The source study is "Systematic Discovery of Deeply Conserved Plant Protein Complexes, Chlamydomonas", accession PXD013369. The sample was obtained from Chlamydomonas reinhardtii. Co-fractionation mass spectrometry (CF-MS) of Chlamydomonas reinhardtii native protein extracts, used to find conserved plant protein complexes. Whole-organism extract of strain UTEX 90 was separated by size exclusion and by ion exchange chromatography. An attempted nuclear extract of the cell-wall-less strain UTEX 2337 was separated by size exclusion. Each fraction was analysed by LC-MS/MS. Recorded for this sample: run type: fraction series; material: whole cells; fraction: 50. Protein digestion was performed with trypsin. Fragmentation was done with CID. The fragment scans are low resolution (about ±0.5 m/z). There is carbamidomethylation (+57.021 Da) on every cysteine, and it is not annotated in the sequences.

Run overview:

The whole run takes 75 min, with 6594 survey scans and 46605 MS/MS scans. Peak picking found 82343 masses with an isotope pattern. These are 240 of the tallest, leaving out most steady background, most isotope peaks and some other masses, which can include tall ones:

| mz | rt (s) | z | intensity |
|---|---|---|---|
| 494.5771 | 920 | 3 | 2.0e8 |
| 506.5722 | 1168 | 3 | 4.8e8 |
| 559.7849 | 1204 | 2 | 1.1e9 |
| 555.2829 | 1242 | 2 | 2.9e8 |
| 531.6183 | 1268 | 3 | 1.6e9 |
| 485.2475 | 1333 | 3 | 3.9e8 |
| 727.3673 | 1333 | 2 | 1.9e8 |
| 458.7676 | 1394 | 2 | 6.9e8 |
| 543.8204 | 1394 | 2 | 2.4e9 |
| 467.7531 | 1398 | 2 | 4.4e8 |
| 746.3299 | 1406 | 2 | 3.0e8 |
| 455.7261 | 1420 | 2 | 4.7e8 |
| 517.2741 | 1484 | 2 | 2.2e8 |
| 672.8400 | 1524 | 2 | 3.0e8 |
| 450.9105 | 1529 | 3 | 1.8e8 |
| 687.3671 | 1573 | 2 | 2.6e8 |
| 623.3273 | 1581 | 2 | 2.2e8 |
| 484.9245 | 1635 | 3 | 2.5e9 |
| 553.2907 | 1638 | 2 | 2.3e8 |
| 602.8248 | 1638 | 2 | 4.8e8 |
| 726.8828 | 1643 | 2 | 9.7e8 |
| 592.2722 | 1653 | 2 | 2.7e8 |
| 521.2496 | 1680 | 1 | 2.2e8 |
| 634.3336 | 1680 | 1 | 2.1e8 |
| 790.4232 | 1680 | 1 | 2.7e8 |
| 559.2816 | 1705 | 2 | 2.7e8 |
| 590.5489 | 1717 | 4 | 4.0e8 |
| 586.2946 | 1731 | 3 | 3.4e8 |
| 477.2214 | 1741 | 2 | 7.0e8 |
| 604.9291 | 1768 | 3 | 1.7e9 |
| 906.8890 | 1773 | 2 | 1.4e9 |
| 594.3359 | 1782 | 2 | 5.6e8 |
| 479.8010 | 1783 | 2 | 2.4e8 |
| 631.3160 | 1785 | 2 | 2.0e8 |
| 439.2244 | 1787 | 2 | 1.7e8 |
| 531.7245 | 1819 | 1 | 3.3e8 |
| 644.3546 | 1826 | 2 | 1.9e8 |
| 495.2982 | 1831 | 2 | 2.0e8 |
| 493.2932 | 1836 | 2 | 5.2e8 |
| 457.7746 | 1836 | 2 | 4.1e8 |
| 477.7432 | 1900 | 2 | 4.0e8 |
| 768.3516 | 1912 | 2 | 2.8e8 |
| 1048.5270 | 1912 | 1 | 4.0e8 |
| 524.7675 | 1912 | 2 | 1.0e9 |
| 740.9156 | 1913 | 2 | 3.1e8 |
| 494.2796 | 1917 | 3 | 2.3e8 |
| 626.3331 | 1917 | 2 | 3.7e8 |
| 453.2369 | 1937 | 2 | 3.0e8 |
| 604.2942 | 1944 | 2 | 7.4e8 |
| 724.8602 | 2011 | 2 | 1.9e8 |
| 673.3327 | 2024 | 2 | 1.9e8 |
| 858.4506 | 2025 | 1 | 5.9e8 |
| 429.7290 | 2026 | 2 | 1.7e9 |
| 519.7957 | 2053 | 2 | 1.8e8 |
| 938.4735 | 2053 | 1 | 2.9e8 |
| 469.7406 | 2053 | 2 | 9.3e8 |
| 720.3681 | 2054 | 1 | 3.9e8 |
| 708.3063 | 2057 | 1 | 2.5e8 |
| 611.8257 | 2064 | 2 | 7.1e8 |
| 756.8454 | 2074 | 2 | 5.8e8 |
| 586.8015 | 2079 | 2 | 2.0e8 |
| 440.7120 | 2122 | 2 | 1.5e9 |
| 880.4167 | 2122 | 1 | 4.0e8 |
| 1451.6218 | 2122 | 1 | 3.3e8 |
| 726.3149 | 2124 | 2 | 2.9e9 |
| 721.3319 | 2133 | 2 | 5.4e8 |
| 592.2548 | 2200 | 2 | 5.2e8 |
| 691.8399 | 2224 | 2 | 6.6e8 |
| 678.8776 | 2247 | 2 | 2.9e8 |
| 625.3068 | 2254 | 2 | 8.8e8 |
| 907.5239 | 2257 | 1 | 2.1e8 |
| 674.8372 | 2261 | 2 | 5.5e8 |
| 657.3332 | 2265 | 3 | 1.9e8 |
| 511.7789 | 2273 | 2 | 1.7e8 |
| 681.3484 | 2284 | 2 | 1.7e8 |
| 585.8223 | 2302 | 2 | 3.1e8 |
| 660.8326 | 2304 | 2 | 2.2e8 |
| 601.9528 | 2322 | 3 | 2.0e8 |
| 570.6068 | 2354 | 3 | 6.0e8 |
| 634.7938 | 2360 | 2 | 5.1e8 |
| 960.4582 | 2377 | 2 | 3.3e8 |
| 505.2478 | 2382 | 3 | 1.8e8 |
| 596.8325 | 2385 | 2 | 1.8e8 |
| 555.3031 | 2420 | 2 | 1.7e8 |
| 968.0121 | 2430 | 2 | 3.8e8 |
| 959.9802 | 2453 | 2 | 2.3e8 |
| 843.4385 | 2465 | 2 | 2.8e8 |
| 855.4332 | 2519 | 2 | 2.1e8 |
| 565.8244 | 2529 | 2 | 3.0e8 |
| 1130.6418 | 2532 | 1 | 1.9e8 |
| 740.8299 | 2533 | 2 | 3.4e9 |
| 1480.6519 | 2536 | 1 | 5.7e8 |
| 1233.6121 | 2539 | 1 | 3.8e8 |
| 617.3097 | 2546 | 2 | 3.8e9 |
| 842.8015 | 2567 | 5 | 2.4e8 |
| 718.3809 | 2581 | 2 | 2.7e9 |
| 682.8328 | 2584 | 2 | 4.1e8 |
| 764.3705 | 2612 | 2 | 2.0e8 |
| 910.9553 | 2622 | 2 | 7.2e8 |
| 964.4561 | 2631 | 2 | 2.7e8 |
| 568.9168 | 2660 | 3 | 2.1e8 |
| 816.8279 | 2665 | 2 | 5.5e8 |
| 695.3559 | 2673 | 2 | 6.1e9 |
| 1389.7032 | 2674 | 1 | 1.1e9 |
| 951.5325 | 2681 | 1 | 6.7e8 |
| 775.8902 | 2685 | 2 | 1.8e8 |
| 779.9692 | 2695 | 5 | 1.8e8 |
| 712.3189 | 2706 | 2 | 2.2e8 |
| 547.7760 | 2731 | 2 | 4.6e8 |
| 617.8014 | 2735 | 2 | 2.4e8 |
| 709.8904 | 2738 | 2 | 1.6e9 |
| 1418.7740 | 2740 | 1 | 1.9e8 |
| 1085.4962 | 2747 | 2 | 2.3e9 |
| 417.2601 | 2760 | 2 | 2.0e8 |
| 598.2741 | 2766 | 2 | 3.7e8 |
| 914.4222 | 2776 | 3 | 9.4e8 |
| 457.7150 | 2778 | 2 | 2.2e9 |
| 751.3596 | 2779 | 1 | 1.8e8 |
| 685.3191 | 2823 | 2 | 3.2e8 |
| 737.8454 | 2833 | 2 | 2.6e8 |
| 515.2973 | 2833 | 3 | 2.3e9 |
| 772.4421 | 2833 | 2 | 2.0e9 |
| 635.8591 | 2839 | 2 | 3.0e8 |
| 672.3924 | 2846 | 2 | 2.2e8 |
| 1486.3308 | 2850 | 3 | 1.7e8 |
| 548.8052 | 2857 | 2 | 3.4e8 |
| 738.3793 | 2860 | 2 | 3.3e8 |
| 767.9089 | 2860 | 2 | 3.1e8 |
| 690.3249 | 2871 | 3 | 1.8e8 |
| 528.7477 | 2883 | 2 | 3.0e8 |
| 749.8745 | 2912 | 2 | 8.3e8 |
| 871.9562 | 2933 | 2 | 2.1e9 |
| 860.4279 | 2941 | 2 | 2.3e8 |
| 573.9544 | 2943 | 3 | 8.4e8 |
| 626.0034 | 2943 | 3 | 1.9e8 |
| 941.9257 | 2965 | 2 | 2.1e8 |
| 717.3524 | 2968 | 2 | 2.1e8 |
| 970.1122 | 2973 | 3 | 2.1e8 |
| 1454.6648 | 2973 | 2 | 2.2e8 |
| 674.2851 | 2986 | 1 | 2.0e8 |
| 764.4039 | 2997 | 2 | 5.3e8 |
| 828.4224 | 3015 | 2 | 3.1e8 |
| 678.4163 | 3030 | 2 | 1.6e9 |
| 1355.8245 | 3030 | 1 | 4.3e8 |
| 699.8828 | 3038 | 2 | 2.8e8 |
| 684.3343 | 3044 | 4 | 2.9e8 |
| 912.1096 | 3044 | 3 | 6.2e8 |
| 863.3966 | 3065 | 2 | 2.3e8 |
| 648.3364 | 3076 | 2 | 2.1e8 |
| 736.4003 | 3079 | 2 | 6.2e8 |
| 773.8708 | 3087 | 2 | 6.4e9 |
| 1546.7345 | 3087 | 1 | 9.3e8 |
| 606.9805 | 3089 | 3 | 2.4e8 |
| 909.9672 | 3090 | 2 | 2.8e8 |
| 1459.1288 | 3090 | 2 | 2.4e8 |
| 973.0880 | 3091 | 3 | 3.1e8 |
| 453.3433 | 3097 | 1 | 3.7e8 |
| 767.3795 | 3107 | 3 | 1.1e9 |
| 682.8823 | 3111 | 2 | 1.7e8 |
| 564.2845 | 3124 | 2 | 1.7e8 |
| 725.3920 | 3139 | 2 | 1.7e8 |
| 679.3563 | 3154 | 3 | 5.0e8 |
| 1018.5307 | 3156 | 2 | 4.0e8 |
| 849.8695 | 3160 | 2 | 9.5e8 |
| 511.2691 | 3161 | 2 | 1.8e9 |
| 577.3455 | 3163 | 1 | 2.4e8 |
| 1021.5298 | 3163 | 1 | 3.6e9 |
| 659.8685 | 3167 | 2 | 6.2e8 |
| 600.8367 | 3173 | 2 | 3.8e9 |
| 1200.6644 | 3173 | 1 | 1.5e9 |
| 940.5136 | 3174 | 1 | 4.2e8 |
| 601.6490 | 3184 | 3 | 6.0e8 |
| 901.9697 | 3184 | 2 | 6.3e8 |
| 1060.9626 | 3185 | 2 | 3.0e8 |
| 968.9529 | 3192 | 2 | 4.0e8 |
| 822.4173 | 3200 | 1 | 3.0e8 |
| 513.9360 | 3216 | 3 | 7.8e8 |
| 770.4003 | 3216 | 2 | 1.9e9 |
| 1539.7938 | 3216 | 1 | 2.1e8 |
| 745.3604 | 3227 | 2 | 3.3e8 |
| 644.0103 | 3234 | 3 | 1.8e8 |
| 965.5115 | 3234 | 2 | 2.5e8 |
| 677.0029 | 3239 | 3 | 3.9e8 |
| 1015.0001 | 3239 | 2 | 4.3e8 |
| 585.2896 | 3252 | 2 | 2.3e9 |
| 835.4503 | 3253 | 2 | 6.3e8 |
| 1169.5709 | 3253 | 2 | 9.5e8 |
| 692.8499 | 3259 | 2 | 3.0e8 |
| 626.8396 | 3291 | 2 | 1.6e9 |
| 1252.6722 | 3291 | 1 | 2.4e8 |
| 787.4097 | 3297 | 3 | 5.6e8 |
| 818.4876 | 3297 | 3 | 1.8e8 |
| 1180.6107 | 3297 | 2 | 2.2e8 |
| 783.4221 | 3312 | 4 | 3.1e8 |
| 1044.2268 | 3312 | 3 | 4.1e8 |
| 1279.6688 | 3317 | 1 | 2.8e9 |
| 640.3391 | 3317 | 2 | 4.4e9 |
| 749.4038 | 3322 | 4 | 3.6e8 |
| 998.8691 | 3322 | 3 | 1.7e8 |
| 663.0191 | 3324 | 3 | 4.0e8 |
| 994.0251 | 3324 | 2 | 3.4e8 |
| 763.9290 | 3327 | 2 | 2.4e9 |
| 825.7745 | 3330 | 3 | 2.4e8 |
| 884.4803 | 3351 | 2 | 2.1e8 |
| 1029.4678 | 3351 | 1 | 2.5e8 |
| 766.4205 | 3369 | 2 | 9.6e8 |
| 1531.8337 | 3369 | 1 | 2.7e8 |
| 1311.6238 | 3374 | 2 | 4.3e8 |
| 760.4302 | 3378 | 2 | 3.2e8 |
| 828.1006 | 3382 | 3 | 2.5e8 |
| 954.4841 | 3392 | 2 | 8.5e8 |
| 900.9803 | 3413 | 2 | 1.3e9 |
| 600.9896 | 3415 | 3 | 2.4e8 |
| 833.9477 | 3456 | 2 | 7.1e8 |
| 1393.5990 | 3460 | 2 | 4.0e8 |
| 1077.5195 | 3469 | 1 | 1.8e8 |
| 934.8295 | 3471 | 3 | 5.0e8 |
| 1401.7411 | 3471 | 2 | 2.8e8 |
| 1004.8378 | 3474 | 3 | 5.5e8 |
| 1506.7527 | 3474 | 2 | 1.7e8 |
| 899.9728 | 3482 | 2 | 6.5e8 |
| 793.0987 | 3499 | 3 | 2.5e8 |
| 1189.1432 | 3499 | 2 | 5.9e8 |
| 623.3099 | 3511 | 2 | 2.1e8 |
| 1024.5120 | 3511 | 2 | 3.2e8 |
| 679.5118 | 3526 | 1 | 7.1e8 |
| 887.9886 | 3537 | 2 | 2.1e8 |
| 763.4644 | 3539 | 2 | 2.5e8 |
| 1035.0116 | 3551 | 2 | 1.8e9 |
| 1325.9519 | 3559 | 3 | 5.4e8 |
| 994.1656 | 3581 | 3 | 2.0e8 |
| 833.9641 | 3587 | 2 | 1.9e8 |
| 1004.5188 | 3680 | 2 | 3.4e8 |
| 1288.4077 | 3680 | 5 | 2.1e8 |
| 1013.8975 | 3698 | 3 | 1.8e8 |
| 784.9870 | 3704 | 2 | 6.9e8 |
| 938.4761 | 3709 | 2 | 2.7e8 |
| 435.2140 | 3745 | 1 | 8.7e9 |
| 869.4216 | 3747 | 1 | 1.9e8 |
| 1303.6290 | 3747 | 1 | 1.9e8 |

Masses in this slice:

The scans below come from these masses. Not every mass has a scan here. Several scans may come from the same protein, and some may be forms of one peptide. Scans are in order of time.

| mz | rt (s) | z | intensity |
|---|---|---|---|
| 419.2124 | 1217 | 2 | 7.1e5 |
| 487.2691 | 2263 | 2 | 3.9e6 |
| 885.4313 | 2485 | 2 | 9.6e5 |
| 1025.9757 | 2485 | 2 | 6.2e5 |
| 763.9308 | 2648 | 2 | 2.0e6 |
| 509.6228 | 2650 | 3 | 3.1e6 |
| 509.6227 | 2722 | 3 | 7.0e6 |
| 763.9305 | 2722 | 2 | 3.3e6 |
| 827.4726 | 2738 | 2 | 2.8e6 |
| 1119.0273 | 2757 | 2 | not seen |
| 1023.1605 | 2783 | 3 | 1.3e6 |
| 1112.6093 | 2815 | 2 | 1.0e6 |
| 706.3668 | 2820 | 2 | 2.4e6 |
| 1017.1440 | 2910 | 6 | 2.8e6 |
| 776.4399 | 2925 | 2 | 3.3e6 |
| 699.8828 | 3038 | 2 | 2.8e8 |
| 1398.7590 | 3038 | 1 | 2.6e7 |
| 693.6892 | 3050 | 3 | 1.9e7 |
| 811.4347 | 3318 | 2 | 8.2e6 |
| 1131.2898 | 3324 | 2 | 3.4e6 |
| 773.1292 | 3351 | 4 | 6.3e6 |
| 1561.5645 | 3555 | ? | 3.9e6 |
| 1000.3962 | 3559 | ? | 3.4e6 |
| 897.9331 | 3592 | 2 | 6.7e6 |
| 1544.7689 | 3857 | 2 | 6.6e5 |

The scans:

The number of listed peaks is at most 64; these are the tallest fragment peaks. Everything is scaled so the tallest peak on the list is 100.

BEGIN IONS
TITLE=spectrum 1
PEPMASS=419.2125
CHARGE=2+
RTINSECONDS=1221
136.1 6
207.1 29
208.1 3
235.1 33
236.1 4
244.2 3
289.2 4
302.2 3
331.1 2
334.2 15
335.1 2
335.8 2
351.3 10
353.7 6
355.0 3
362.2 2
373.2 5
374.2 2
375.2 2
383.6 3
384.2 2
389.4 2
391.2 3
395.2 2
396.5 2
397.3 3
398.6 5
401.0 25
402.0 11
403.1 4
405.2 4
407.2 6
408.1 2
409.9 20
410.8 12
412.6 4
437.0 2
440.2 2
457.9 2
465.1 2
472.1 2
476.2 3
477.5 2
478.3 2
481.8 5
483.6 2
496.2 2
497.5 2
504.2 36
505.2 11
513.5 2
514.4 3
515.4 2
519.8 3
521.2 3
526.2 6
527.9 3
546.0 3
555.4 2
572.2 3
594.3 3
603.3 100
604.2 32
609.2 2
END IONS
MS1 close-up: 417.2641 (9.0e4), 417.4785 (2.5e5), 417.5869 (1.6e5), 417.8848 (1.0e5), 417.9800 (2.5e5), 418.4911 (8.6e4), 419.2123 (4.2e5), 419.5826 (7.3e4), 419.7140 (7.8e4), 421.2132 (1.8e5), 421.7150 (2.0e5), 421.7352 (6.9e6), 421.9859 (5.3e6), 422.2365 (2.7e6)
Identified fragments: y5+ at 603.3 | y4+ at 504.2 | b2+ at 235.1 | y5+ iso1 at 604.2 | a2+ at 207.1 | b3+ at 334.2 | y4+ iso1 at 505.2 | imm. Y at 136.1 | y3+ at 373.2 | y2+ at 244.2 | b5+ at 594.3
Candidate: AYVMEPK
Estimated confidence: 0.95
From: 30S ribosomal protein S16, chloroplastic (CHLRE_12g494450v5, A8JDN8)

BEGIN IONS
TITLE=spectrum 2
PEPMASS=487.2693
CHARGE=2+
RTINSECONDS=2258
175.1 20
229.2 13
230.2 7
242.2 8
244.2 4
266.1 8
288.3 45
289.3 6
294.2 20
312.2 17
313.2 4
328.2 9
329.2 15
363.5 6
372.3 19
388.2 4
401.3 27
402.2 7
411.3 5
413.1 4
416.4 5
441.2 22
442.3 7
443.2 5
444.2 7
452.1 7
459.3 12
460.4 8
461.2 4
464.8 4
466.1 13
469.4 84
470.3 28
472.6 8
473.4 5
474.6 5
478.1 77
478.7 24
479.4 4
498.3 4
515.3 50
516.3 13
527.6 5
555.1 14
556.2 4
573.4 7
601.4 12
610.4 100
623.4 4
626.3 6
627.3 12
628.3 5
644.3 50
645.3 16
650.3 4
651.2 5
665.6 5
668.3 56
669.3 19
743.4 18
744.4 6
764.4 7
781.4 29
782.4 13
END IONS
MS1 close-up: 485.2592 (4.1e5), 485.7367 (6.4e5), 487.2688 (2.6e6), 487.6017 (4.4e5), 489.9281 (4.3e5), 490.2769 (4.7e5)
Identified fragments: parent-H2O++ at 478.1 | b6-H2O+ at 668.3 | y5+ at 644.3 | y4+ at 515.3 | y2+ at 288.3 | b7-H2O+ at 781.4 | y3+ at 401.3 | b4-H2O+ at 441.2 | y1+ at 175.1 | y6++ at 372.3 | y6+ at 743.4 | b3-H2O+ at 312.2 | y5+ iso1 at 645.3 | y4+ iso1 at 516.3 | b4+ at 459.3 | y5-NH3+ at 627.3 | y3+ iso1 at 402.2 | b4-H2O+ iso1 at 442.3 | y6+ iso1 at 744.4 | y5-H2O+ at 626.3 | y5-NH3+ iso1 at 628.3 | y4-NH3+ at 498.3
Candidate: ETVENLLR
Estimated confidence: 0.99
From: 30S ribosomal protein S16, chloroplastic (CHLRE_12g494450v5, A8JDN8)

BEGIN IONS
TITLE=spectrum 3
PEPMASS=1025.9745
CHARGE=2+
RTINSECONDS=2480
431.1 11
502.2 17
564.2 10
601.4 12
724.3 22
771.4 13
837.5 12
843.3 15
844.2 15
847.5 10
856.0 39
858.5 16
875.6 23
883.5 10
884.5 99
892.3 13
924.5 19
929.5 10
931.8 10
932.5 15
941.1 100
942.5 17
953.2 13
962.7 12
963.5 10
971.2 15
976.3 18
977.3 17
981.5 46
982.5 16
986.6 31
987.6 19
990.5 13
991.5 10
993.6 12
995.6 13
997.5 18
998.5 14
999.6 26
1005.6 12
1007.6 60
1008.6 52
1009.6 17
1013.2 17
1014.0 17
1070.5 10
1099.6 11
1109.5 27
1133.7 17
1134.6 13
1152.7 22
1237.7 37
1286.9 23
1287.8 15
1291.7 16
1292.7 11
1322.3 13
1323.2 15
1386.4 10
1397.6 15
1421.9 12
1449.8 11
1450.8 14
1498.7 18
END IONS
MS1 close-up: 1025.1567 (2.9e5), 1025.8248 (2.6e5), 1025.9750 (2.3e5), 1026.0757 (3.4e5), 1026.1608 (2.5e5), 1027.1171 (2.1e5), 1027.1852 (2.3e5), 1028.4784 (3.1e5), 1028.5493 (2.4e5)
Identified fragments: y16++ at 941.1 | y15++ at 884.5 | y8+ at 981.5 | y14++ at 856.0 | y10+ at 1237.7 | y9+ at 1109.5 | y5+ at 724.3 | y7+ at 924.5 | y12+ at 1498.7 | b9+ at 942.5 | y8+ iso1 at 982.5 | y11+ at 1397.6 | y17++ at 990.5 | y6+ at 837.5 | a11+ at 1099.6 | b10+ at 1070.5 | y4+ at 564.2
Candidate: AVLGPDTCQQGSLCNFQR
Estimated confidence: 0.99
From: Alanine--tRNA ligase (CHLRE_08g368900v5, A0A2K3DH31)

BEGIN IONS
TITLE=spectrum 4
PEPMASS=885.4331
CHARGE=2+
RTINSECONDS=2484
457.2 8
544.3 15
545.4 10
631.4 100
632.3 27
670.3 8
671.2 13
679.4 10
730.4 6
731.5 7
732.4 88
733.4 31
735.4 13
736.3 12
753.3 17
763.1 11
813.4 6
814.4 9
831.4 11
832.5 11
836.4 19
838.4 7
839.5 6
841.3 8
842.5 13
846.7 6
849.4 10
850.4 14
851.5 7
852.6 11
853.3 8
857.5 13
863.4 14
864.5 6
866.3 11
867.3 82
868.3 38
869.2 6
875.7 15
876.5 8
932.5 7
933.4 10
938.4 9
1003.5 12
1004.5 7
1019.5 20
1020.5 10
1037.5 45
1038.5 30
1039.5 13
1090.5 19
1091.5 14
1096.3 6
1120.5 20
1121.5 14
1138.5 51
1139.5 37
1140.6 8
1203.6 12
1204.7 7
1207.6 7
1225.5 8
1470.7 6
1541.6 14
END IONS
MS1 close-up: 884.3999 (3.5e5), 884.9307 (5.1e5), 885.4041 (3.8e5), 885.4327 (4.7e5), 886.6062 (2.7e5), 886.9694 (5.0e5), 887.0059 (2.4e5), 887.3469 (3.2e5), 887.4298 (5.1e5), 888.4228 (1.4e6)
Identified fragments: y6+ at 631.4 | y7+ at 732.4 | b11+ at 1138.5 | b10+ at 1037.5 | b11+ iso1 at 1139.5 | y7+ iso1 at 733.4 | b10+ iso1 at 1038.5 | y6+ iso1 at 632.3 | b10-H2O+ at 1019.5 | b11-H2O+ at 1120.5 | y11+ at 1090.5 | b8-H2O+ at 863.4 | y11+ iso1 at 1091.5 | b11-H2O+ iso1 at 1121.5 | y12+ at 1203.6 | y10+ at 1003.5 | y8+ at 831.4 | b10-H2O+ iso1 at 1020.5 | y16++ at 849.4 | b6+ at 679.4 | b9+ at 938.4 | a12+ at 1207.6 | y10+ iso1 at 1004.5 | y12+ iso1 at 1204.7 | b8-H2O+ iso1 at 864.5 | y8-H2O+ at 813.4
Candidate: AVTYMLSDGVTPSNTGR as its M+1 isotope
Estimated confidence: 0.90
From: Alanine--tRNA ligase (CHLRE_08g368900v5, A0A2K3DH31)

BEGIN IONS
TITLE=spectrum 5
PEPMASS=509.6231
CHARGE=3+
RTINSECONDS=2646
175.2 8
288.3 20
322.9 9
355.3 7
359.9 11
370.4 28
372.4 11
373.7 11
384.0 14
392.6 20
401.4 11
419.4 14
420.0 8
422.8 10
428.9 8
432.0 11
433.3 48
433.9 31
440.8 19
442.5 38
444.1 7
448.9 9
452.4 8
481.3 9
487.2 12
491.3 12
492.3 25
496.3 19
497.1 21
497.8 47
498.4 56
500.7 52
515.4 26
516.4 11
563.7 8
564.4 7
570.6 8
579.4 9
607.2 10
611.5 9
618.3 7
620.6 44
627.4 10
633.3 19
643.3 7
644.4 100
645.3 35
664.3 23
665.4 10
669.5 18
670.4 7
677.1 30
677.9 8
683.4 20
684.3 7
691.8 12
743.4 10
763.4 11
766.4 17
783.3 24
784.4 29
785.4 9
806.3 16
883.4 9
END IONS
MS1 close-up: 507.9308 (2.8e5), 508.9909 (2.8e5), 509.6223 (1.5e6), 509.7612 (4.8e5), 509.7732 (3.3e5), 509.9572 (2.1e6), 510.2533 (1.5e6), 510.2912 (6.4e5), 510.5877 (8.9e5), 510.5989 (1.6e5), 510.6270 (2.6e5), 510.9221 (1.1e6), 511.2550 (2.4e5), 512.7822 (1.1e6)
Compared with scan 2, the neutral mass is about 553.32 Da heavier. The peaks in common include that scan's y1+, y2+, y3+, y4+, y5+, y6+ and y6++.
Identified fragments: y5+ at 644.4 | b9-H2O++ at 433.3 | b10-H2O++ at 497.8 | b12++ at 620.6 | b9++ at 442.5 | y5+ iso1 at 645.3 | b13++ at 677.1 | b8+ at 784.4 | b4+ at 370.4 | y4+ at 515.4 | y2+ at 288.3 | b7+ at 683.4 | y8++ at 487.2 | y6++ at 372.4 | y4+ iso1 at 516.4 | y3+ at 401.4 | y6+ at 743.4 | y7++ at 422.8 | y10++ at 579.4 | y5++ at 322.9 | b12-H2O++ at 611.5 | b9+ at 883.4 | b8+ iso1 at 785.4 | y1+ at 175.2 | b11++ at 563.7 | b7+ iso1 at 684.3
Candidate: KGALPSETVENLLR
Estimated confidence: 0.99
From: 30S ribosomal protein S16, chloroplastic (CHLRE_12g494450v5, A8JDN8)

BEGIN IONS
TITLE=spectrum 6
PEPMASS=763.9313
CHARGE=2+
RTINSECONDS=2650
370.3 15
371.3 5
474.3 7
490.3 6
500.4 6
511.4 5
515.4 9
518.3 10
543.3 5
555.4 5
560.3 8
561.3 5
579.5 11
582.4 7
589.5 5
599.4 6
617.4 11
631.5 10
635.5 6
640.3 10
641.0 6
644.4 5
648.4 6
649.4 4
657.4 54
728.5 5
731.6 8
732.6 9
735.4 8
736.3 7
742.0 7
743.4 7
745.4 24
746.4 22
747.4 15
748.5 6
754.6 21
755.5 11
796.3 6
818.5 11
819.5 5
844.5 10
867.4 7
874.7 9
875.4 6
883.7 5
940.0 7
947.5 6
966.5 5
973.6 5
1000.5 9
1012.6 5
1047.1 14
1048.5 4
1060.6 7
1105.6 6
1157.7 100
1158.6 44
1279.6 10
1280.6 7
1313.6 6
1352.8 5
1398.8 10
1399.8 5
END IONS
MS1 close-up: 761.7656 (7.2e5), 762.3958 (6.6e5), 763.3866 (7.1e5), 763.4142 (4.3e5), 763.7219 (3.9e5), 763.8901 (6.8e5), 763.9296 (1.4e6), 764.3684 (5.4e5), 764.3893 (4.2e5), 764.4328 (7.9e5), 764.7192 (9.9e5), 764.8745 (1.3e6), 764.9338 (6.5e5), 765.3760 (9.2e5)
The same neutral mass as scan 5, at another charge and at about the same time. Recurring here: that scan's b4+, b9+, y4+, y5+, y6+ and y10++.
Identified fragments: y10+ at 1157.7 | y10+ iso1 at 1158.6 | b4+ at 370.3 | y10++ at 579.5 | y13+ at 1398.8 | y7+ at 844.5 | y4+ at 515.4 | y6+ at 743.4 | y9+ at 1060.6 | y8+ at 973.6 | y5+ at 644.4 | y13+ iso1 at 1399.8 | b4+ iso1 at 371.3 | b10+ at 1012.6 | b9+ at 883.7 | b13+ at 1352.8
Candidate: KGALPSETVENLLR
Estimated confidence: 0.99
From: 30S ribosomal protein S16, chloroplastic (CHLRE_12g494450v5, A8JDN8)

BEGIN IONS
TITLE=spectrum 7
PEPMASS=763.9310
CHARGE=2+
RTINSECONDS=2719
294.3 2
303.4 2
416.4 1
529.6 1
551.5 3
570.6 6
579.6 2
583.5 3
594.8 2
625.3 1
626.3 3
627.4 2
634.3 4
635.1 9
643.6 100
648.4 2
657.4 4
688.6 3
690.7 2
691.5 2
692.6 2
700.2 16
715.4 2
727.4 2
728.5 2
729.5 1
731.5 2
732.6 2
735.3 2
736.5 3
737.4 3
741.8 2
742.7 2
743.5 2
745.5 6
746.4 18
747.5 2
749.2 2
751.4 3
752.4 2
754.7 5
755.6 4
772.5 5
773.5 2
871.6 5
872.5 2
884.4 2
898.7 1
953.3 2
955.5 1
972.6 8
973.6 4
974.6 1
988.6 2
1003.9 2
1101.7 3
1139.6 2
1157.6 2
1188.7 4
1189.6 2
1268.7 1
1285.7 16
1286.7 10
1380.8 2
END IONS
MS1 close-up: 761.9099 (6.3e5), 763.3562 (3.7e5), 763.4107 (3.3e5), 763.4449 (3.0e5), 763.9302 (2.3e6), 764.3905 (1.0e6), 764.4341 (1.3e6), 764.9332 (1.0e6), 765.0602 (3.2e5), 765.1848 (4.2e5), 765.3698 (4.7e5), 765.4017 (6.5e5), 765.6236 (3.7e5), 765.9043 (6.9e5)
Identified fragments: y11++ or y5+ at 643.6 | y12++ at 700.2 | y11+ at 1285.7 | y11+ iso1 at 1286.7 | y8+ at 972.6 | y6+ at 772.5 | y7+ at 871.6 | y10+ at 1188.7 | y8+ iso1 at 973.6 | y9++ at 551.5 | y9+ at 1101.7 | y7+ iso1 at 872.5 | y6+ iso1 at 773.5 | y10+ iso1 at 1189.6
Candidate: GALPSETVENLLRK
Estimated confidence: 0.99
From: 30S ribosomal protein S16, chloroplastic (CHLRE_12g494450v5, A8JDN8)

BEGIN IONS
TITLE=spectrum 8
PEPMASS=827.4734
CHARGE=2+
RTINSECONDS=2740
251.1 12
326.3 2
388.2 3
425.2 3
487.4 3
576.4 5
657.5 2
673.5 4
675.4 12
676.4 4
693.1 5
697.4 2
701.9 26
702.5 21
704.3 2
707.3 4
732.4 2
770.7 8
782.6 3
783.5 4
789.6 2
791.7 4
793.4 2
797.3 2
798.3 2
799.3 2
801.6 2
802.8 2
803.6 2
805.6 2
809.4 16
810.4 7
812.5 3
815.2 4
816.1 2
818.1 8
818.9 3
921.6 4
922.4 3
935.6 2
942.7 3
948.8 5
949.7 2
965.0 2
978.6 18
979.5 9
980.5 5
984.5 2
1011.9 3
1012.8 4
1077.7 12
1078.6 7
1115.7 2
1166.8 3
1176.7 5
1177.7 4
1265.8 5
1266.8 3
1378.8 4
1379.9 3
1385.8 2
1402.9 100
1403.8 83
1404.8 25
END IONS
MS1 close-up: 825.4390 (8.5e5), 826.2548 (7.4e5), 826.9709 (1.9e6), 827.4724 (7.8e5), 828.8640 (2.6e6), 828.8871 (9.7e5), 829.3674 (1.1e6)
Identified fragments: y13+ at 1402.9 | y13+ iso1 at 1403.8 | y13++ at 701.9 | y9+ at 978.6 | b2+ at 251.1 | y10+ at 1077.7 | b6+ at 675.4 | y9+ iso1 at 979.5 | parent-H2O++ at 818.1 | y10+ iso1 at 1078.6 | y11+ at 1176.7 | b5+ at 576.4 | b12+ at 1265.8 | b9+ at 980.5 | b13+ at 1378.8 | y8+ at 921.6 | y11+ iso1 at 1177.7 | b6+ iso1 at 676.4 | y6+ at 673.5 | b11+ at 1166.8 | y3+ at 388.2 | y8+ iso1 at 922.4 | b13+ iso1 at 1379.9 | y4+ at 487.4 | b12+ iso1 at 1266.8 | y13-NH3+ at 1385.8 | b7+ at 732.4 | b6-H2O+ at 657.5
Candidate: LHPEVVGTFSVVIQK as its M+1 isotope
Estimated confidence: 0.99
From: Large ribosomal subunit protein bL9c (CHLRE_12g556050v5, A0A2K3D5T7)

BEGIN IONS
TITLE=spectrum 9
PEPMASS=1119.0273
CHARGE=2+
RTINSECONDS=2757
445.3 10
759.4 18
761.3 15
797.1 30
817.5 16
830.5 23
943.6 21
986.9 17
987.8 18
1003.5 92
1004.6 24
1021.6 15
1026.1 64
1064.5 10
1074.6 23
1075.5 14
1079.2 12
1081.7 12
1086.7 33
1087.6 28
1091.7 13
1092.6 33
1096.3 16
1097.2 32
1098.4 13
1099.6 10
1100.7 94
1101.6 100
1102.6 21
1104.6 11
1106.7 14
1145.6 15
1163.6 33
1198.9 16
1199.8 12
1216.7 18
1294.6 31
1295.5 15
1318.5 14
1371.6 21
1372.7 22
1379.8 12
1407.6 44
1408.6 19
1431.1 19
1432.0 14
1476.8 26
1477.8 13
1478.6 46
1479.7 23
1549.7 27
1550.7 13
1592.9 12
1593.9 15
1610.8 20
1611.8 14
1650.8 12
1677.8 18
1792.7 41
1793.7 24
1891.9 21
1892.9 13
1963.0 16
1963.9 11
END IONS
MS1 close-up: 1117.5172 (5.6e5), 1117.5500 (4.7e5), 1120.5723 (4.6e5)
Identified fragments: b9-H2O+ at 1003.5 | y19++ at 1026.1 | b14+ at 1478.6 | b13+ at 1407.6 | b17+ at 1792.7 | b10+ at 1092.6 | b11+ at 1163.6 | b12+ at 1294.6 | b15+ at 1549.7 | y14+ at 1476.8 | b9-H2O+ iso1 at 1004.6 | b17+ iso1 at 1793.7 | b14+ iso1 at 1479.7 | y8+ at 830.5 | y10+ at 1074.6 | y9+ at 943.6 | b18+ at 1891.9 | b13+ iso1 at 1408.6 | y7+ at 759.4 | b16+ at 1677.8 | y12+ at 1216.7 | b19+ at 1963.0 | b7+ at 761.3 | b9+ at 1021.6 | b12+ iso1 at 1295.5 | y11+ at 1145.6 | y14+ iso1 at 1477.8 | b15+ iso1 at 1550.7 | b18+ iso1 at 1892.9 | y16+ at 1650.8 | y13+ at 1379.8 | b19+ iso1 at 1963.9 | a10+ at 1064.5 | y4+ at 445.3
Candidate: ADRDESSPYAAMLAAQDVAQK
Estimated confidence: 0.99
From: Small ribosomal subunit protein uS11 (RPS14, P46295)

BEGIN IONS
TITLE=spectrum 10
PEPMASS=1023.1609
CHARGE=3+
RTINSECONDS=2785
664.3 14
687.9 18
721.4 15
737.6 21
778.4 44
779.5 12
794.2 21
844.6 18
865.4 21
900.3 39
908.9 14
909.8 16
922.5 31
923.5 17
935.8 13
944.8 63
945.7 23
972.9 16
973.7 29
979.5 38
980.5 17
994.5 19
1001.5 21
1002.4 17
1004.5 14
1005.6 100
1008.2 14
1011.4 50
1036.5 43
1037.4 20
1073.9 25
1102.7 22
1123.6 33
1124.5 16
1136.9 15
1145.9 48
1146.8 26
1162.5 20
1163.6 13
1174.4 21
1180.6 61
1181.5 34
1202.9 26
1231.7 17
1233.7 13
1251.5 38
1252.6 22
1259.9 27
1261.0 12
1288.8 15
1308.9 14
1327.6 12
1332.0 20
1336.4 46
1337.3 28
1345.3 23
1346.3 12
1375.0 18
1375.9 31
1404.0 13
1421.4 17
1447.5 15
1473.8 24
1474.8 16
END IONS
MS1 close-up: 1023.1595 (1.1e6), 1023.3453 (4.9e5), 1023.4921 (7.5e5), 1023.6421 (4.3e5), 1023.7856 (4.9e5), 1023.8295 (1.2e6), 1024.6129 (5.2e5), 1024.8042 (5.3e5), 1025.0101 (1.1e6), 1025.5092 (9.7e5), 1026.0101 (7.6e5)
Identified fragments: b19++ at 944.8 | y16+ at 1180.6 | b25++ at 1145.9 | y10+ at 778.4 | y14+ at 1036.5 | b18-H2O++ at 900.3 | y13+ at 979.5 | y17+ at 1251.5 | y16+ iso1 at 1181.5 | y15+ at 1123.6 | y12+ at 922.5 | b29++ at 1259.9 | b27++ at 1202.9 | b23++ at 1073.9 | b15+ at 1473.8 | y31++ at 1345.3 | y17+ iso1 at 1252.6 | b26++ at 1174.4 | b15++ at 737.6 | y11+ at 865.4 | b16++ at 794.2 | y14+ iso1 at 1037.4 | b31++ at 1332.0 | y16-H2O+ at 1162.5 | b14++ at 687.9 | b17++ at 844.6 | y13+ iso1 at 980.5 | y12+ iso1 at 923.5 | b15+ iso1 at 1474.8 | y15+ iso1 at 1124.5 | y9+ at 721.4 | b34++ at 1447.5 | y8+ at 664.3 | y16-H2O+ iso1 at 1163.6 | b33++ at 1404.0 | y10+ iso1 at 779.5
Candidate: AHAVPVEQSAAAELVLTEAGSGGGSGGGGGSSGSR
Estimated confidence: 0.99
From: Protein kinase domain-containing protein (CHLRE_01g039702v5, A0A2K3E7A3)

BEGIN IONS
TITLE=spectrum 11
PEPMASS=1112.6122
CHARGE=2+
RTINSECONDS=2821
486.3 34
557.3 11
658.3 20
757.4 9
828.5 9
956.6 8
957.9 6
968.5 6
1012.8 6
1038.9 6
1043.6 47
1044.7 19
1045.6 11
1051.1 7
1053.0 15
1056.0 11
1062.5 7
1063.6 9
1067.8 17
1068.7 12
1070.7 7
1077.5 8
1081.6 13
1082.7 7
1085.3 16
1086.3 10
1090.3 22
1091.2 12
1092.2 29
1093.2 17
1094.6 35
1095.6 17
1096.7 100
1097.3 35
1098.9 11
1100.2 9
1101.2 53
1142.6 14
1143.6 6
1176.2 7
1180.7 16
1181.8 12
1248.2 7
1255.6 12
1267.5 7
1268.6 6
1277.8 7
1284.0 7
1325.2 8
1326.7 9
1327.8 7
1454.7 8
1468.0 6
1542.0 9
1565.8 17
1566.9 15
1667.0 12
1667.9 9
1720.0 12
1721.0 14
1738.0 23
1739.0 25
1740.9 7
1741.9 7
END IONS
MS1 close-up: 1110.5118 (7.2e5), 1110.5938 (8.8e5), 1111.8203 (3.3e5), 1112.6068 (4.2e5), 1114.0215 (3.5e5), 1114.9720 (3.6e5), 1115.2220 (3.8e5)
Identified fragments: y11+ at 1043.6 | y5+ at 486.3 | b18+ iso1 at 1739.0 | b18+ at 1738.0 | y7+ at 658.3 | y11+ iso1 at 1044.7 | y22-H2O++ at 1067.8 | b16+ at 1565.8 | b12+ at 1180.7 | b16+ iso1 at 1566.9 | b18-H2O+ iso1 at 1721.0 | y12+ at 1142.6 | b11+ at 1081.6 | b18-H2O+ at 1720.0 | b17+ at 1667.0 | b12+ iso1 at 1181.8 | y13+ at 1255.6 | y6+ at 557.3 | b17+ iso1 at 1667.9 | b11-H2O+ at 1063.6 | y8+ at 757.4 | y9+ at 828.5 | y14+ at 1326.7 | y16+ at 1542.0 | y10+ at 956.6 | b11+ iso1 at 1082.7 | y14+ iso1 at 1327.8 | y18+ at 1740.9 | y18+ iso1 at 1741.9 | y21++ at 1012.8 | b10+ at 968.5 | y12+ iso1 at 1143.6
Candidate: AQLAVAQSQALVSQAVTAPQGGK as its M+1 isotope
Estimated confidence: 0.99
From: Alanine--tRNA ligase (CHLRE_08g368900v5, A0A2K3DH31)

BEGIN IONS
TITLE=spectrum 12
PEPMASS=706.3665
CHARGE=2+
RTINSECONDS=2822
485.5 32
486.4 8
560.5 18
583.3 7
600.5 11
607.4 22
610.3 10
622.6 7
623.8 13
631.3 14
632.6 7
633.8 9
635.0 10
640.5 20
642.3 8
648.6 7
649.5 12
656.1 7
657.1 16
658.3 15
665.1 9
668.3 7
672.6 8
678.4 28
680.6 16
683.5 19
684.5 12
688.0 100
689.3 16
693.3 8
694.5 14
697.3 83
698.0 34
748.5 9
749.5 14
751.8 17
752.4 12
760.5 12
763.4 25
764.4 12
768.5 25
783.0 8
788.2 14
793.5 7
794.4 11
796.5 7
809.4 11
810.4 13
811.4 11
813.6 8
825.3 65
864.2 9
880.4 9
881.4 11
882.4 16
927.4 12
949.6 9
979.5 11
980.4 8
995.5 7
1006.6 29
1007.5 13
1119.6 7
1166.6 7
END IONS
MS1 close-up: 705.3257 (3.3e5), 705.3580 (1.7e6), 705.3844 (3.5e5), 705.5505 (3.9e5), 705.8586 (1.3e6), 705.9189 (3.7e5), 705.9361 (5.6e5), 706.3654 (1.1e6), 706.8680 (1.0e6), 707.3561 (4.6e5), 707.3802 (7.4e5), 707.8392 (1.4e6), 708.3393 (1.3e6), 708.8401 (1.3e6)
Identified fragments: parent-H2O++ at 697.3 | y4+ at 485.5 | y8+ at 1006.6 | y6+ at 763.4 | y9++ at 560.5 | b5-H2O+ at 631.3 | y8+ iso1 at 1007.5 | b7+ at 927.4 | y6+ iso1 at 764.4 | b5+ at 649.5 | b6-H2O+ at 794.4 | y5+ at 600.5 | y7+ at 949.6 | y4+ iso1 at 486.4 | y5-NH3+ at 583.3
Candidate: EYLGWYDPLKK
Estimated confidence: 0.99
From: 30S ribosomal protein S16, chloroplastic (CHLRE_12g494450v5, A8JDN8)

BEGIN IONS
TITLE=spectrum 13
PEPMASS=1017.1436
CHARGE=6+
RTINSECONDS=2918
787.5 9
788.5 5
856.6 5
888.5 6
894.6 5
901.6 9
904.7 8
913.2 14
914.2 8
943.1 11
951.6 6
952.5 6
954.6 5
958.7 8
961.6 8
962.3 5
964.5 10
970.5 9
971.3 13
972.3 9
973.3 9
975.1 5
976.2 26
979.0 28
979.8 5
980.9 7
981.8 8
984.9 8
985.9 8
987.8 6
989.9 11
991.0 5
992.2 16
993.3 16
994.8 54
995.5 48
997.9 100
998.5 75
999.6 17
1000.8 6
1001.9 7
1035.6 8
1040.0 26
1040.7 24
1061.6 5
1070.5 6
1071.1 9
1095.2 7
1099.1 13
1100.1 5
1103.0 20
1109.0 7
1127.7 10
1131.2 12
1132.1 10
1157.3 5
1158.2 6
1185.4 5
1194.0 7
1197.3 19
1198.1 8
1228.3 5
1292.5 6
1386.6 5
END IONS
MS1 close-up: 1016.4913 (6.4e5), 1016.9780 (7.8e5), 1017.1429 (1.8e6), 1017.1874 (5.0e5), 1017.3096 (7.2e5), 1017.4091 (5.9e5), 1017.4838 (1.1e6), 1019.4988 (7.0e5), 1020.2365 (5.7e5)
Identified fragments: none
Candidate: not identified

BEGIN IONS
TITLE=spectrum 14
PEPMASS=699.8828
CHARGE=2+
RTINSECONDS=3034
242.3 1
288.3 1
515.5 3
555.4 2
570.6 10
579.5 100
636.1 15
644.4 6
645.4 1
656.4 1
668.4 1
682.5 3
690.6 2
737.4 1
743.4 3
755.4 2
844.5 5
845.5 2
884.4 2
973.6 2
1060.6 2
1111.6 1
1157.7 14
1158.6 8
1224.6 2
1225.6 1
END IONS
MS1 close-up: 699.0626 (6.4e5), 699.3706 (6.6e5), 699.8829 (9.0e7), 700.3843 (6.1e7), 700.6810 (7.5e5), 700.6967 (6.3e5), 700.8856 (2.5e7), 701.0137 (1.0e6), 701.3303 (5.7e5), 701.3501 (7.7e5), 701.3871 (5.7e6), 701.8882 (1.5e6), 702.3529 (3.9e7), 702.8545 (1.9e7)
Compared with scan 7, the neutral mass is about 128.10 Da lighter. Shifted by that mass: scan 7's y6+ to 644.4 (y5+ here), y7+ to 743.4 (y6+ here), y8+ to 844.5 (y7+ here), y9+ to 973.6 (y8+ here), y10+ to 1060.6 (y9+ here).
Identified fragments: y10++ at 579.5 | y11++ at 636.1 | y10+ at 1157.7 | y10-H2O++ at 570.6 | y10+ iso1 at 1158.6 | y5+ at 644.4 | y7+ at 844.5 | y6+ at 743.4 | y4+ at 515.5 | y7+ iso1 at 845.5 | y8+ at 973.6 | y9+ at 1060.6 | b12+ at 1224.6 | b6+ at 555.4 | b8+ at 755.4 | b9+ at 884.4 | b11+ at 1111.6 | y2+ at 288.3 | b12+ iso1 at 1225.6 | b7+ at 656.4 | y5+ iso1 at 645.4 | b8-H2O+ at 737.4
Candidate: GALPSETVENLLR
Estimated confidence: 0.99
From: 30S ribosomal protein S16, chloroplastic (CHLRE_12g494450v5, A8JDN8)

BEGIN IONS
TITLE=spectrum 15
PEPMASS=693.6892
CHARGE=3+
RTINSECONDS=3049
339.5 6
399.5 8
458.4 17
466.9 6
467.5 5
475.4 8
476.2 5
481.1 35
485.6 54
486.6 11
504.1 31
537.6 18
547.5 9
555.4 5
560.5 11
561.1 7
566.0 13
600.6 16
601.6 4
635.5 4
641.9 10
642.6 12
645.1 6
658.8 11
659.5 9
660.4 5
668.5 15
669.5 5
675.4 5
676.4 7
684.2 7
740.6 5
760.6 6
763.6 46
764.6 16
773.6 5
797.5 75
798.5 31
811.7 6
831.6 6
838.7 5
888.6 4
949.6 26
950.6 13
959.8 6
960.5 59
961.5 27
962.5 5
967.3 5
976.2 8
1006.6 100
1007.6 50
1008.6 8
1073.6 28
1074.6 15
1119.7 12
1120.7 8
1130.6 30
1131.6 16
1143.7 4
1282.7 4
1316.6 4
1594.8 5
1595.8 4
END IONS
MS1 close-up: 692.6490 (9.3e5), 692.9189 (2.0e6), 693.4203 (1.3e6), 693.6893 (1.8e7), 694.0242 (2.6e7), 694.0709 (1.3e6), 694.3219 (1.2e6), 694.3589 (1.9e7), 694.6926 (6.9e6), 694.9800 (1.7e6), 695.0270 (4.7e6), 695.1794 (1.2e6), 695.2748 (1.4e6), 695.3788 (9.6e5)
Compared with scan 12, this peptide measures about 667.33 Da heavier. Shared peaks include that scan's y4+, y5+, y6+, y7+, y8+ and y9++. Moved by the same mass: scan 12's b5+ to 1316.6 (b11+ here), b7+ to 1594.8 (b13+ here).
Identified fragments: y8+ at 1006.6 | b7+ at 797.5 | b8+ at 960.5 | y4+ at 485.6 | y8+ iso1 at 1007.6 | y6+ at 763.6 | b8++ at 481.1 | b7+ iso1 at 798.5 | y8++ at 504.1 | b10+ at 1130.6 | b9+ at 1073.6 | b8+ iso1 at 961.5 | y7+ at 949.6 | b9++ at 537.6 | b4+ at 458.4 | b10+ iso1 at 1131.6 | y5+ at 600.6 | y6+ iso1 at 764.6 | b6+ at 668.5 | b9+ iso1 at 1074.6 | y7+ iso1 at 950.6 | b10++ at 566.0 | y9+ at 1119.7 | y9++ at 560.5 | y4+ iso1 at 486.6 | b11++ at 658.8 | y10++ or y16+++ at 641.9 | y9+ iso1 at 1120.7 | y7++ at 475.4 | b7++ at 399.5 | y13++ at 811.7 | b5+ at 555.4 | b6+ iso1 at 669.5 | b12++ at 740.6 | y4-H2O+ at 467.5 | b16++ at 967.3 | b13+ at 1594.8 | b13+ iso1 at 1595.8 | b11+ at 1316.6 | y5+ iso1 at 601.6 | y10+ at 1282.7
Candidate: RDGEPLEYLGWYDPLKK
Estimated confidence: 0.99
From: 30S ribosomal protein S16, chloroplastic (CHLRE_12g494450v5, A8JDN8)

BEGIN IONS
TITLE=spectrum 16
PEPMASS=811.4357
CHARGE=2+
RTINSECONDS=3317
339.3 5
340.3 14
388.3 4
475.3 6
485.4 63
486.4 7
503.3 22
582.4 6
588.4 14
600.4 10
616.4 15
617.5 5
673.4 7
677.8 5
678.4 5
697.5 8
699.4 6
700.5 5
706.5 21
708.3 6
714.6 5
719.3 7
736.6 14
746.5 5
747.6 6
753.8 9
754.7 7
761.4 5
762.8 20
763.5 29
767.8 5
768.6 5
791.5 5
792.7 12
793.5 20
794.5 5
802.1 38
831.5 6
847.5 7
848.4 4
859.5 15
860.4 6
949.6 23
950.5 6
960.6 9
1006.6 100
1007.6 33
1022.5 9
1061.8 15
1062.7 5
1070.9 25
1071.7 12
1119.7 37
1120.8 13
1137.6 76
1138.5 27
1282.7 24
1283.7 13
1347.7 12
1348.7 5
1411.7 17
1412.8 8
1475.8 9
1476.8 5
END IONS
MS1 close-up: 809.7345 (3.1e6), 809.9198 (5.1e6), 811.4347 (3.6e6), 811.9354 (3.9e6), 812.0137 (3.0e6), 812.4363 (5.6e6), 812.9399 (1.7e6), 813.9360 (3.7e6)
Relative to scan 12, the neutral mass is about 210.14 Da heavier. The peaks in common include that scan's y4+, y5+, y6+, y7+ and y8+. Moved by the same mass: scan 12's b5+ to 859.5 (b7+ here), b7+ to 1137.6 (b9+ here).
Identified fragments: y8+ at 1006.6 | b9+ at 1137.6 | y4+ at 485.4 | parent-H2O++ at 802.1 | y9+ at 1119.7 | y8+ iso1 at 1007.6 | y6+ at 763.5 | b9+ iso1 at 1138.5 | y10+ at 1282.7 | y7+ at 949.6 | b4+ at 503.3 | y11++ at 706.5 | y11+ at 1411.7 | b7+ at 859.5 | b5+ at 616.4 | b3+ at 340.3 | a5+ at 588.4 | y9+ iso1 at 1120.8 | y10+ iso1 at 1283.7 | b11+ at 1347.7 | y5+ at 600.4 | b12+ at 1475.8 | b8+ at 1022.5 | y11+ iso1 at 1412.8 | y11-H2O++ at 697.5 | y4+ iso1 at 486.4 | b6+ at 673.4 | a7+ at 831.5 | y5-H2O+ at 582.4 | b7+ iso1 at 860.4 | y7+ iso1 at 950.5 | b12+ iso1 at 1476.8 | b5+ iso1 at 617.5 | b11+ iso1 at 1348.7 | y6-NH3+ at 746.5 | y3+ at 388.3
Candidate: PLEYLGWYDPLKK
Estimated confidence: 0.99
From: 30S ribosomal protein S16, chloroplastic (CHLRE_12g494450v5, A8JDN8)

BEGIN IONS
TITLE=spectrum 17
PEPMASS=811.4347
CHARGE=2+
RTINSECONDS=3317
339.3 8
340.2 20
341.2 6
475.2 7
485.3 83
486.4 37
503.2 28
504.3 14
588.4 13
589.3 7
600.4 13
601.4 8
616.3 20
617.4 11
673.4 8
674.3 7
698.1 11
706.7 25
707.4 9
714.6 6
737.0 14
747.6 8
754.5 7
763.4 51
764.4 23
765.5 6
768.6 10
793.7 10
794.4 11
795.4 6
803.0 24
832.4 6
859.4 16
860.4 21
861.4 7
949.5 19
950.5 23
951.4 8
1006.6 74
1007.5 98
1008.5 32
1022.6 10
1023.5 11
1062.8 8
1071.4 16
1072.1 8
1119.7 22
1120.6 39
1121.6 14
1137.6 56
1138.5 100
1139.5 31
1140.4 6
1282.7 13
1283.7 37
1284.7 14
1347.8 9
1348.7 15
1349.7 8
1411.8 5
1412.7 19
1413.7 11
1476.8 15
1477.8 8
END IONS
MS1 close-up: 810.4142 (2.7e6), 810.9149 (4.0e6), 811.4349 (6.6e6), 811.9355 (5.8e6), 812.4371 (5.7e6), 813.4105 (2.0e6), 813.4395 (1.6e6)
Same precursor as scan 16 and at about the same time. The peaks in common include scan 16's y4+, y5+, y6+, y7+, y8+, y9+, y10+ and y11+.
Identified fragments: y4+ at 485.3 | y8+ at 1006.6 | b9+ at 1137.6 | y6+ at 763.4 | b4+ at 503.2 | y6+ iso1 at 764.4 | y9+ at 1119.7 | b5+ at 616.3 | b3+ at 340.2 | y7+ at 949.5 | b7+ at 859.4 | a5+ at 588.4 | y10+ at 1282.7 | y5+ at 600.4 | b5+ iso1 at 617.4 | b8+ at 1022.6 | b11+ at 1347.8 | b6+ at 673.4 | y11+ at 1411.8
Candidate: PLEYLGWYDPLKK
Estimated confidence: 0.99
From: 30S ribosomal protein S16, chloroplastic (CHLRE_12g494450v5, A8JDN8)

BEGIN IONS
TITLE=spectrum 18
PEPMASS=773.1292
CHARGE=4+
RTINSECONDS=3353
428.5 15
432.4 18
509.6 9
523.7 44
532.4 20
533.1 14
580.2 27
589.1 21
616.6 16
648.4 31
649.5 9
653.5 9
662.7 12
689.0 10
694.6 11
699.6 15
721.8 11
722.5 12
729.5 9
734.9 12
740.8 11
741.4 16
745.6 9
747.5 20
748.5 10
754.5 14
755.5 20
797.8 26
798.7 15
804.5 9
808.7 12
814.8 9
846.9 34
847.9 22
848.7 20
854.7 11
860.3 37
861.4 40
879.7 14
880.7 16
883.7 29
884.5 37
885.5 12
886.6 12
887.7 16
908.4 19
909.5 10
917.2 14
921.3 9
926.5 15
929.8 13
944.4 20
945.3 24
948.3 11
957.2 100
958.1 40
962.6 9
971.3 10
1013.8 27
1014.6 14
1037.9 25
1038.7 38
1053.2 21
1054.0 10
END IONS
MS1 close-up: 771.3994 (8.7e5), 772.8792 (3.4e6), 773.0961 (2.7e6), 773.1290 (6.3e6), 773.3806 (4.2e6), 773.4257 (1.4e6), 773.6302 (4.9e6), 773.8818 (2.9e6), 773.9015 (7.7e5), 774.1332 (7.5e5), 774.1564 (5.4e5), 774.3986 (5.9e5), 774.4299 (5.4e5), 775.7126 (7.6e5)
Identified fragments: y17++ at 957.2 | y8+ at 884.5 | y23+++ at 846.9 | y6+ at 648.4 | y16++ at 883.7 | y18++ at 1013.8 | b10++ at 532.4 | y7+ at 747.5 | y4+ at 432.4 | b14++ at 741.4 | b8++ at 428.5 | b9+ at 926.5 | b17++ at 929.8 | b12++ at 662.7 | y8+ iso1 at 885.5 | y7+ iso1 at 748.5 | y14++ at 804.5 | y6+ iso1 at 649.5
Candidate: EGEHVFGVAHIFASFNDTFVHVTDLSGR as its M+1 isotope
Estimated confidence: 0.98
From: Small ribosomal subunit protein uS11 (RPS14, P46295)

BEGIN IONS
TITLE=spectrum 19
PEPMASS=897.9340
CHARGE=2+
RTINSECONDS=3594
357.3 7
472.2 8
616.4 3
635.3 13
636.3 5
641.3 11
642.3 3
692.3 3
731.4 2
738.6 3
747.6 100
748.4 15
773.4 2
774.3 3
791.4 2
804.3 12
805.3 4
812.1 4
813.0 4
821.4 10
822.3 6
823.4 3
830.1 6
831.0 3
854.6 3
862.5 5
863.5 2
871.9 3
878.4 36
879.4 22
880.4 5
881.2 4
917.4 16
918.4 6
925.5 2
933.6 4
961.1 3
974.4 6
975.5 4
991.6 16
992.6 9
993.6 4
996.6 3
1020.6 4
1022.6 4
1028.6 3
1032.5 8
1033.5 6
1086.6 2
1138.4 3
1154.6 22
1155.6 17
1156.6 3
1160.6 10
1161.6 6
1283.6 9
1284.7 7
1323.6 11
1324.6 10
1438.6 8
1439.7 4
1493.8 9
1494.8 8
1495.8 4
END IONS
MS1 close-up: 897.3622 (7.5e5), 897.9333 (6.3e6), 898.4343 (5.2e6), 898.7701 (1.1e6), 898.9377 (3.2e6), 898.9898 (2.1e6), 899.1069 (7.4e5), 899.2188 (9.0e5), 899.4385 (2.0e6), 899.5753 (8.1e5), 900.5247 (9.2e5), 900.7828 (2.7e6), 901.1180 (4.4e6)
Identified fragments: y12++ at 747.6 | y7+ at 878.4 | y9+ at 1154.6 | y7+ iso1 at 879.4 | y9+ iso1 at 1155.6 | y8+ at 991.6 | b8+ at 917.4 | y5+ at 635.3 | b7+ at 804.3 | b11+ at 1323.6 | b6+ at 641.3 | y6+ at 821.4 | b11+ iso1 at 1324.6 | b10+ at 1160.6 | y10+ at 1283.6 | y12+ at 1493.8 | y8+ iso1 at 992.6 | b12+ at 1438.6 | y12+ iso1 at 1494.8 | y4+ at 472.2 | y3+ at 357.3 | y10+ iso1 at 1284.7 | b8+ iso1 at 918.4 | b10+ iso1 at 1161.6 | b9+ at 974.4 | y6+ iso1 at 822.3 | y5+ iso1 at 636.3 | b12+ iso1 at 1439.7 | b7+ iso1 at 805.3 | b9+ iso1 at 975.5
Candidate: DGEPLEYLGWYDPLK
Estimated confidence: 0.99
From: 30S ribosomal protein S16, chloroplastic (CHLRE_12g494450v5, A8JDN8)

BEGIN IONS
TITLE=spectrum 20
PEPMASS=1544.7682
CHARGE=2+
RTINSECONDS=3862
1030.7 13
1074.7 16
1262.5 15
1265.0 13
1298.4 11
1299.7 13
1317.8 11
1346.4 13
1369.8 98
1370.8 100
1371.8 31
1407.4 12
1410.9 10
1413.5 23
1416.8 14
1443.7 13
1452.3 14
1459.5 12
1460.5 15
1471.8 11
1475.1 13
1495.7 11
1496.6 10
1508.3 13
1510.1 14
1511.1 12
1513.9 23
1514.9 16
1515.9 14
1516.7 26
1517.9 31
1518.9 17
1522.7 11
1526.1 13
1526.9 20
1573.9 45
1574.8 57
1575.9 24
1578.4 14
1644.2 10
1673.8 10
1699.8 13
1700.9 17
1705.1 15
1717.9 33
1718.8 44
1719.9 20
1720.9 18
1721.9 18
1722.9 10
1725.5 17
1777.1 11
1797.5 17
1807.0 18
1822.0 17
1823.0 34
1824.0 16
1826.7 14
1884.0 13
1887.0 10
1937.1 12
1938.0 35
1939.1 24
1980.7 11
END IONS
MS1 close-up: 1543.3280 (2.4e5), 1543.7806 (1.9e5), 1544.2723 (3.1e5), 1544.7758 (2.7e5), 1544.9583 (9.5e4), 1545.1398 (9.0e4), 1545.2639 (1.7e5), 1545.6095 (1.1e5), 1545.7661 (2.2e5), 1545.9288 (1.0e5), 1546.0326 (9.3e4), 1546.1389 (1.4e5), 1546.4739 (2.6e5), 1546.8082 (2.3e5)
Identified fragments: y12+ iso1 at 1370.8 | y12+ at 1369.8 | y14+ at 1573.9 | b16+ iso1 at 1718.8 | b16+ at 1717.9 | y13+ iso1 at 1517.9 | y13+ at 1516.7 | y15+ iso1 at 1721.9 | y15+ at 1720.9 | y16+ at 1822.0 | b16-H2O+ iso1 at 1700.9 | y9+ at 1030.7 | y27++ at 1508.3 | b16-H2O+ at 1699.8 | y17+ at 1937.1 | b14-H2O+ at 1495.7 | b14-H2O+ iso1 at 1496.6
Candidate: AIAGPDAFMLYDTFGFPLELTQELAEAR as its M+2 isotope
Estimated confidence: 0.90
From: Alanine--tRNA ligase (CHLRE_08g368900v5, A0A2K3DH31)

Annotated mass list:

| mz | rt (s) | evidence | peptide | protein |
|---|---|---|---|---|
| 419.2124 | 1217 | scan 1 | AYVMEPK | 30S ribosomal protein S16, chloroplastic (A8JDN8) |
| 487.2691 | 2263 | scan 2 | ETVENLLR | 30S ribosomal protein S16, chloroplastic (A8JDN8) |
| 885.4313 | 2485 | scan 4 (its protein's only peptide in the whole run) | AVTYMLSDGVTPSNTGR as its M+1 isotope | Alanine--tRNA ligase (A0A2K3DH31) (rests on one peptide) |
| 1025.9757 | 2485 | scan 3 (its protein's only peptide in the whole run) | AVLGPDTCQQGSLCNFQR | Alanine--tRNA ligase (A0A2K3DH31) (rests on one peptide) |
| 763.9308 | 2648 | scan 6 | KGALPSETVENLLR | 30S ribosomal protein S16, chloroplastic (A8JDN8) |
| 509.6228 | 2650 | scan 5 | KGALPSETVENLLR | 30S ribosomal protein S16, chloroplastic (A8JDN8) |
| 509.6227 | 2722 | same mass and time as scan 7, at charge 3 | GALPSETVENLLRK | 30S ribosomal protein S16, chloroplastic (A8JDN8) |
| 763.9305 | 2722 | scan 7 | GALPSETVENLLRK | 30S ribosomal protein S16, chloroplastic (A8JDN8) |
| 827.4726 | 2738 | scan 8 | LHPEVVGTFSVVIQK as its M+1 isotope | Large ribosomal subunit protein bL9c (A0A2K3D5T7) |
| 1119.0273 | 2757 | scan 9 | ADRDESSPYAAMLAAQDVAQK | RPS14 |
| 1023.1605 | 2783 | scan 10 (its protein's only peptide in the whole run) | AHAVPVEQSAAAELVLTEAGSGGGSGGGGGSSGSR | Protein kinase domain-containing protein (A0A2K3E7A3) (rests on one peptide) |
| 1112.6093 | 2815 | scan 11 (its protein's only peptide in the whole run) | AQLAVAQSQALVSQAVTAPQGGK as its M+1 isotope | Alanine--tRNA ligase (A0A2K3DH31) (rests on one peptide) |
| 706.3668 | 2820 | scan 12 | EYLGWYDPLKK | 30S ribosomal protein S16, chloroplastic (A8JDN8) |
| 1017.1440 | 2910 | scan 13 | unassigned | - |
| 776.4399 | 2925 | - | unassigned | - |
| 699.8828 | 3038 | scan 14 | GALPSETVENLLR | 30S ribosomal protein S16, chloroplastic (A8JDN8) |
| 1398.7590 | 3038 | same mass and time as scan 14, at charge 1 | GALPSETVENLLR | 30S ribosomal protein S16, chloroplastic (A8JDN8) |
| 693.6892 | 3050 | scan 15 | RDGEPLEYLGWYDPLKK | 30S ribosomal protein S16, chloroplastic (A8JDN8) |
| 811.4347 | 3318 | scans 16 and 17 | PLEYLGWYDPLKK | 30S ribosomal protein S16, chloroplastic (A8JDN8) |
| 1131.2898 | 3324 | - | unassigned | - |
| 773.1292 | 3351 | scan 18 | EGEHVFGVAHIFASFNDTFVHVTDLSGR as its M+1 isotope | RPS14 |
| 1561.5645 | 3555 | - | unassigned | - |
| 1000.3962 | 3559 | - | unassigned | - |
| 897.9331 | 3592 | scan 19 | DGEPLEYLGWYDPLK | 30S ribosomal protein S16, chloroplastic (A8JDN8) |
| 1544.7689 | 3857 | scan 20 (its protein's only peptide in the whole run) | AIAGPDAFMLYDTFGFPLELTQELAEAR as its M+2 isotope | Alanine--tRNA ligase (A0A2K3DH31) (rests on one peptide) |

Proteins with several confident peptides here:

- Scans 1, 2, 5, 6, 7, 12, 14, 15, 16, 17 and 19: 9 peptides of 30S ribosomal protein S16, chloroplastic (CHLRE_12g494450v5, A8JDN8). These scans cover residues 63-79 and 94-115 of its 128 residues.
- Scans 3, 4, 11 and 20: 4 peptides of Alanine--tRNA ligase (CHLRE_08g368900v5, A0A2K3DH31). These scans cover residues 360-376, 461-488, 660-677 and 835-857 of its 963 residues.
- Scans 9 and 18: 2 peptides of Small ribosomal subunit protein uS11 (RPS14, P46295). These scans cover residues 25-52 and 66-86 of its 153 residues.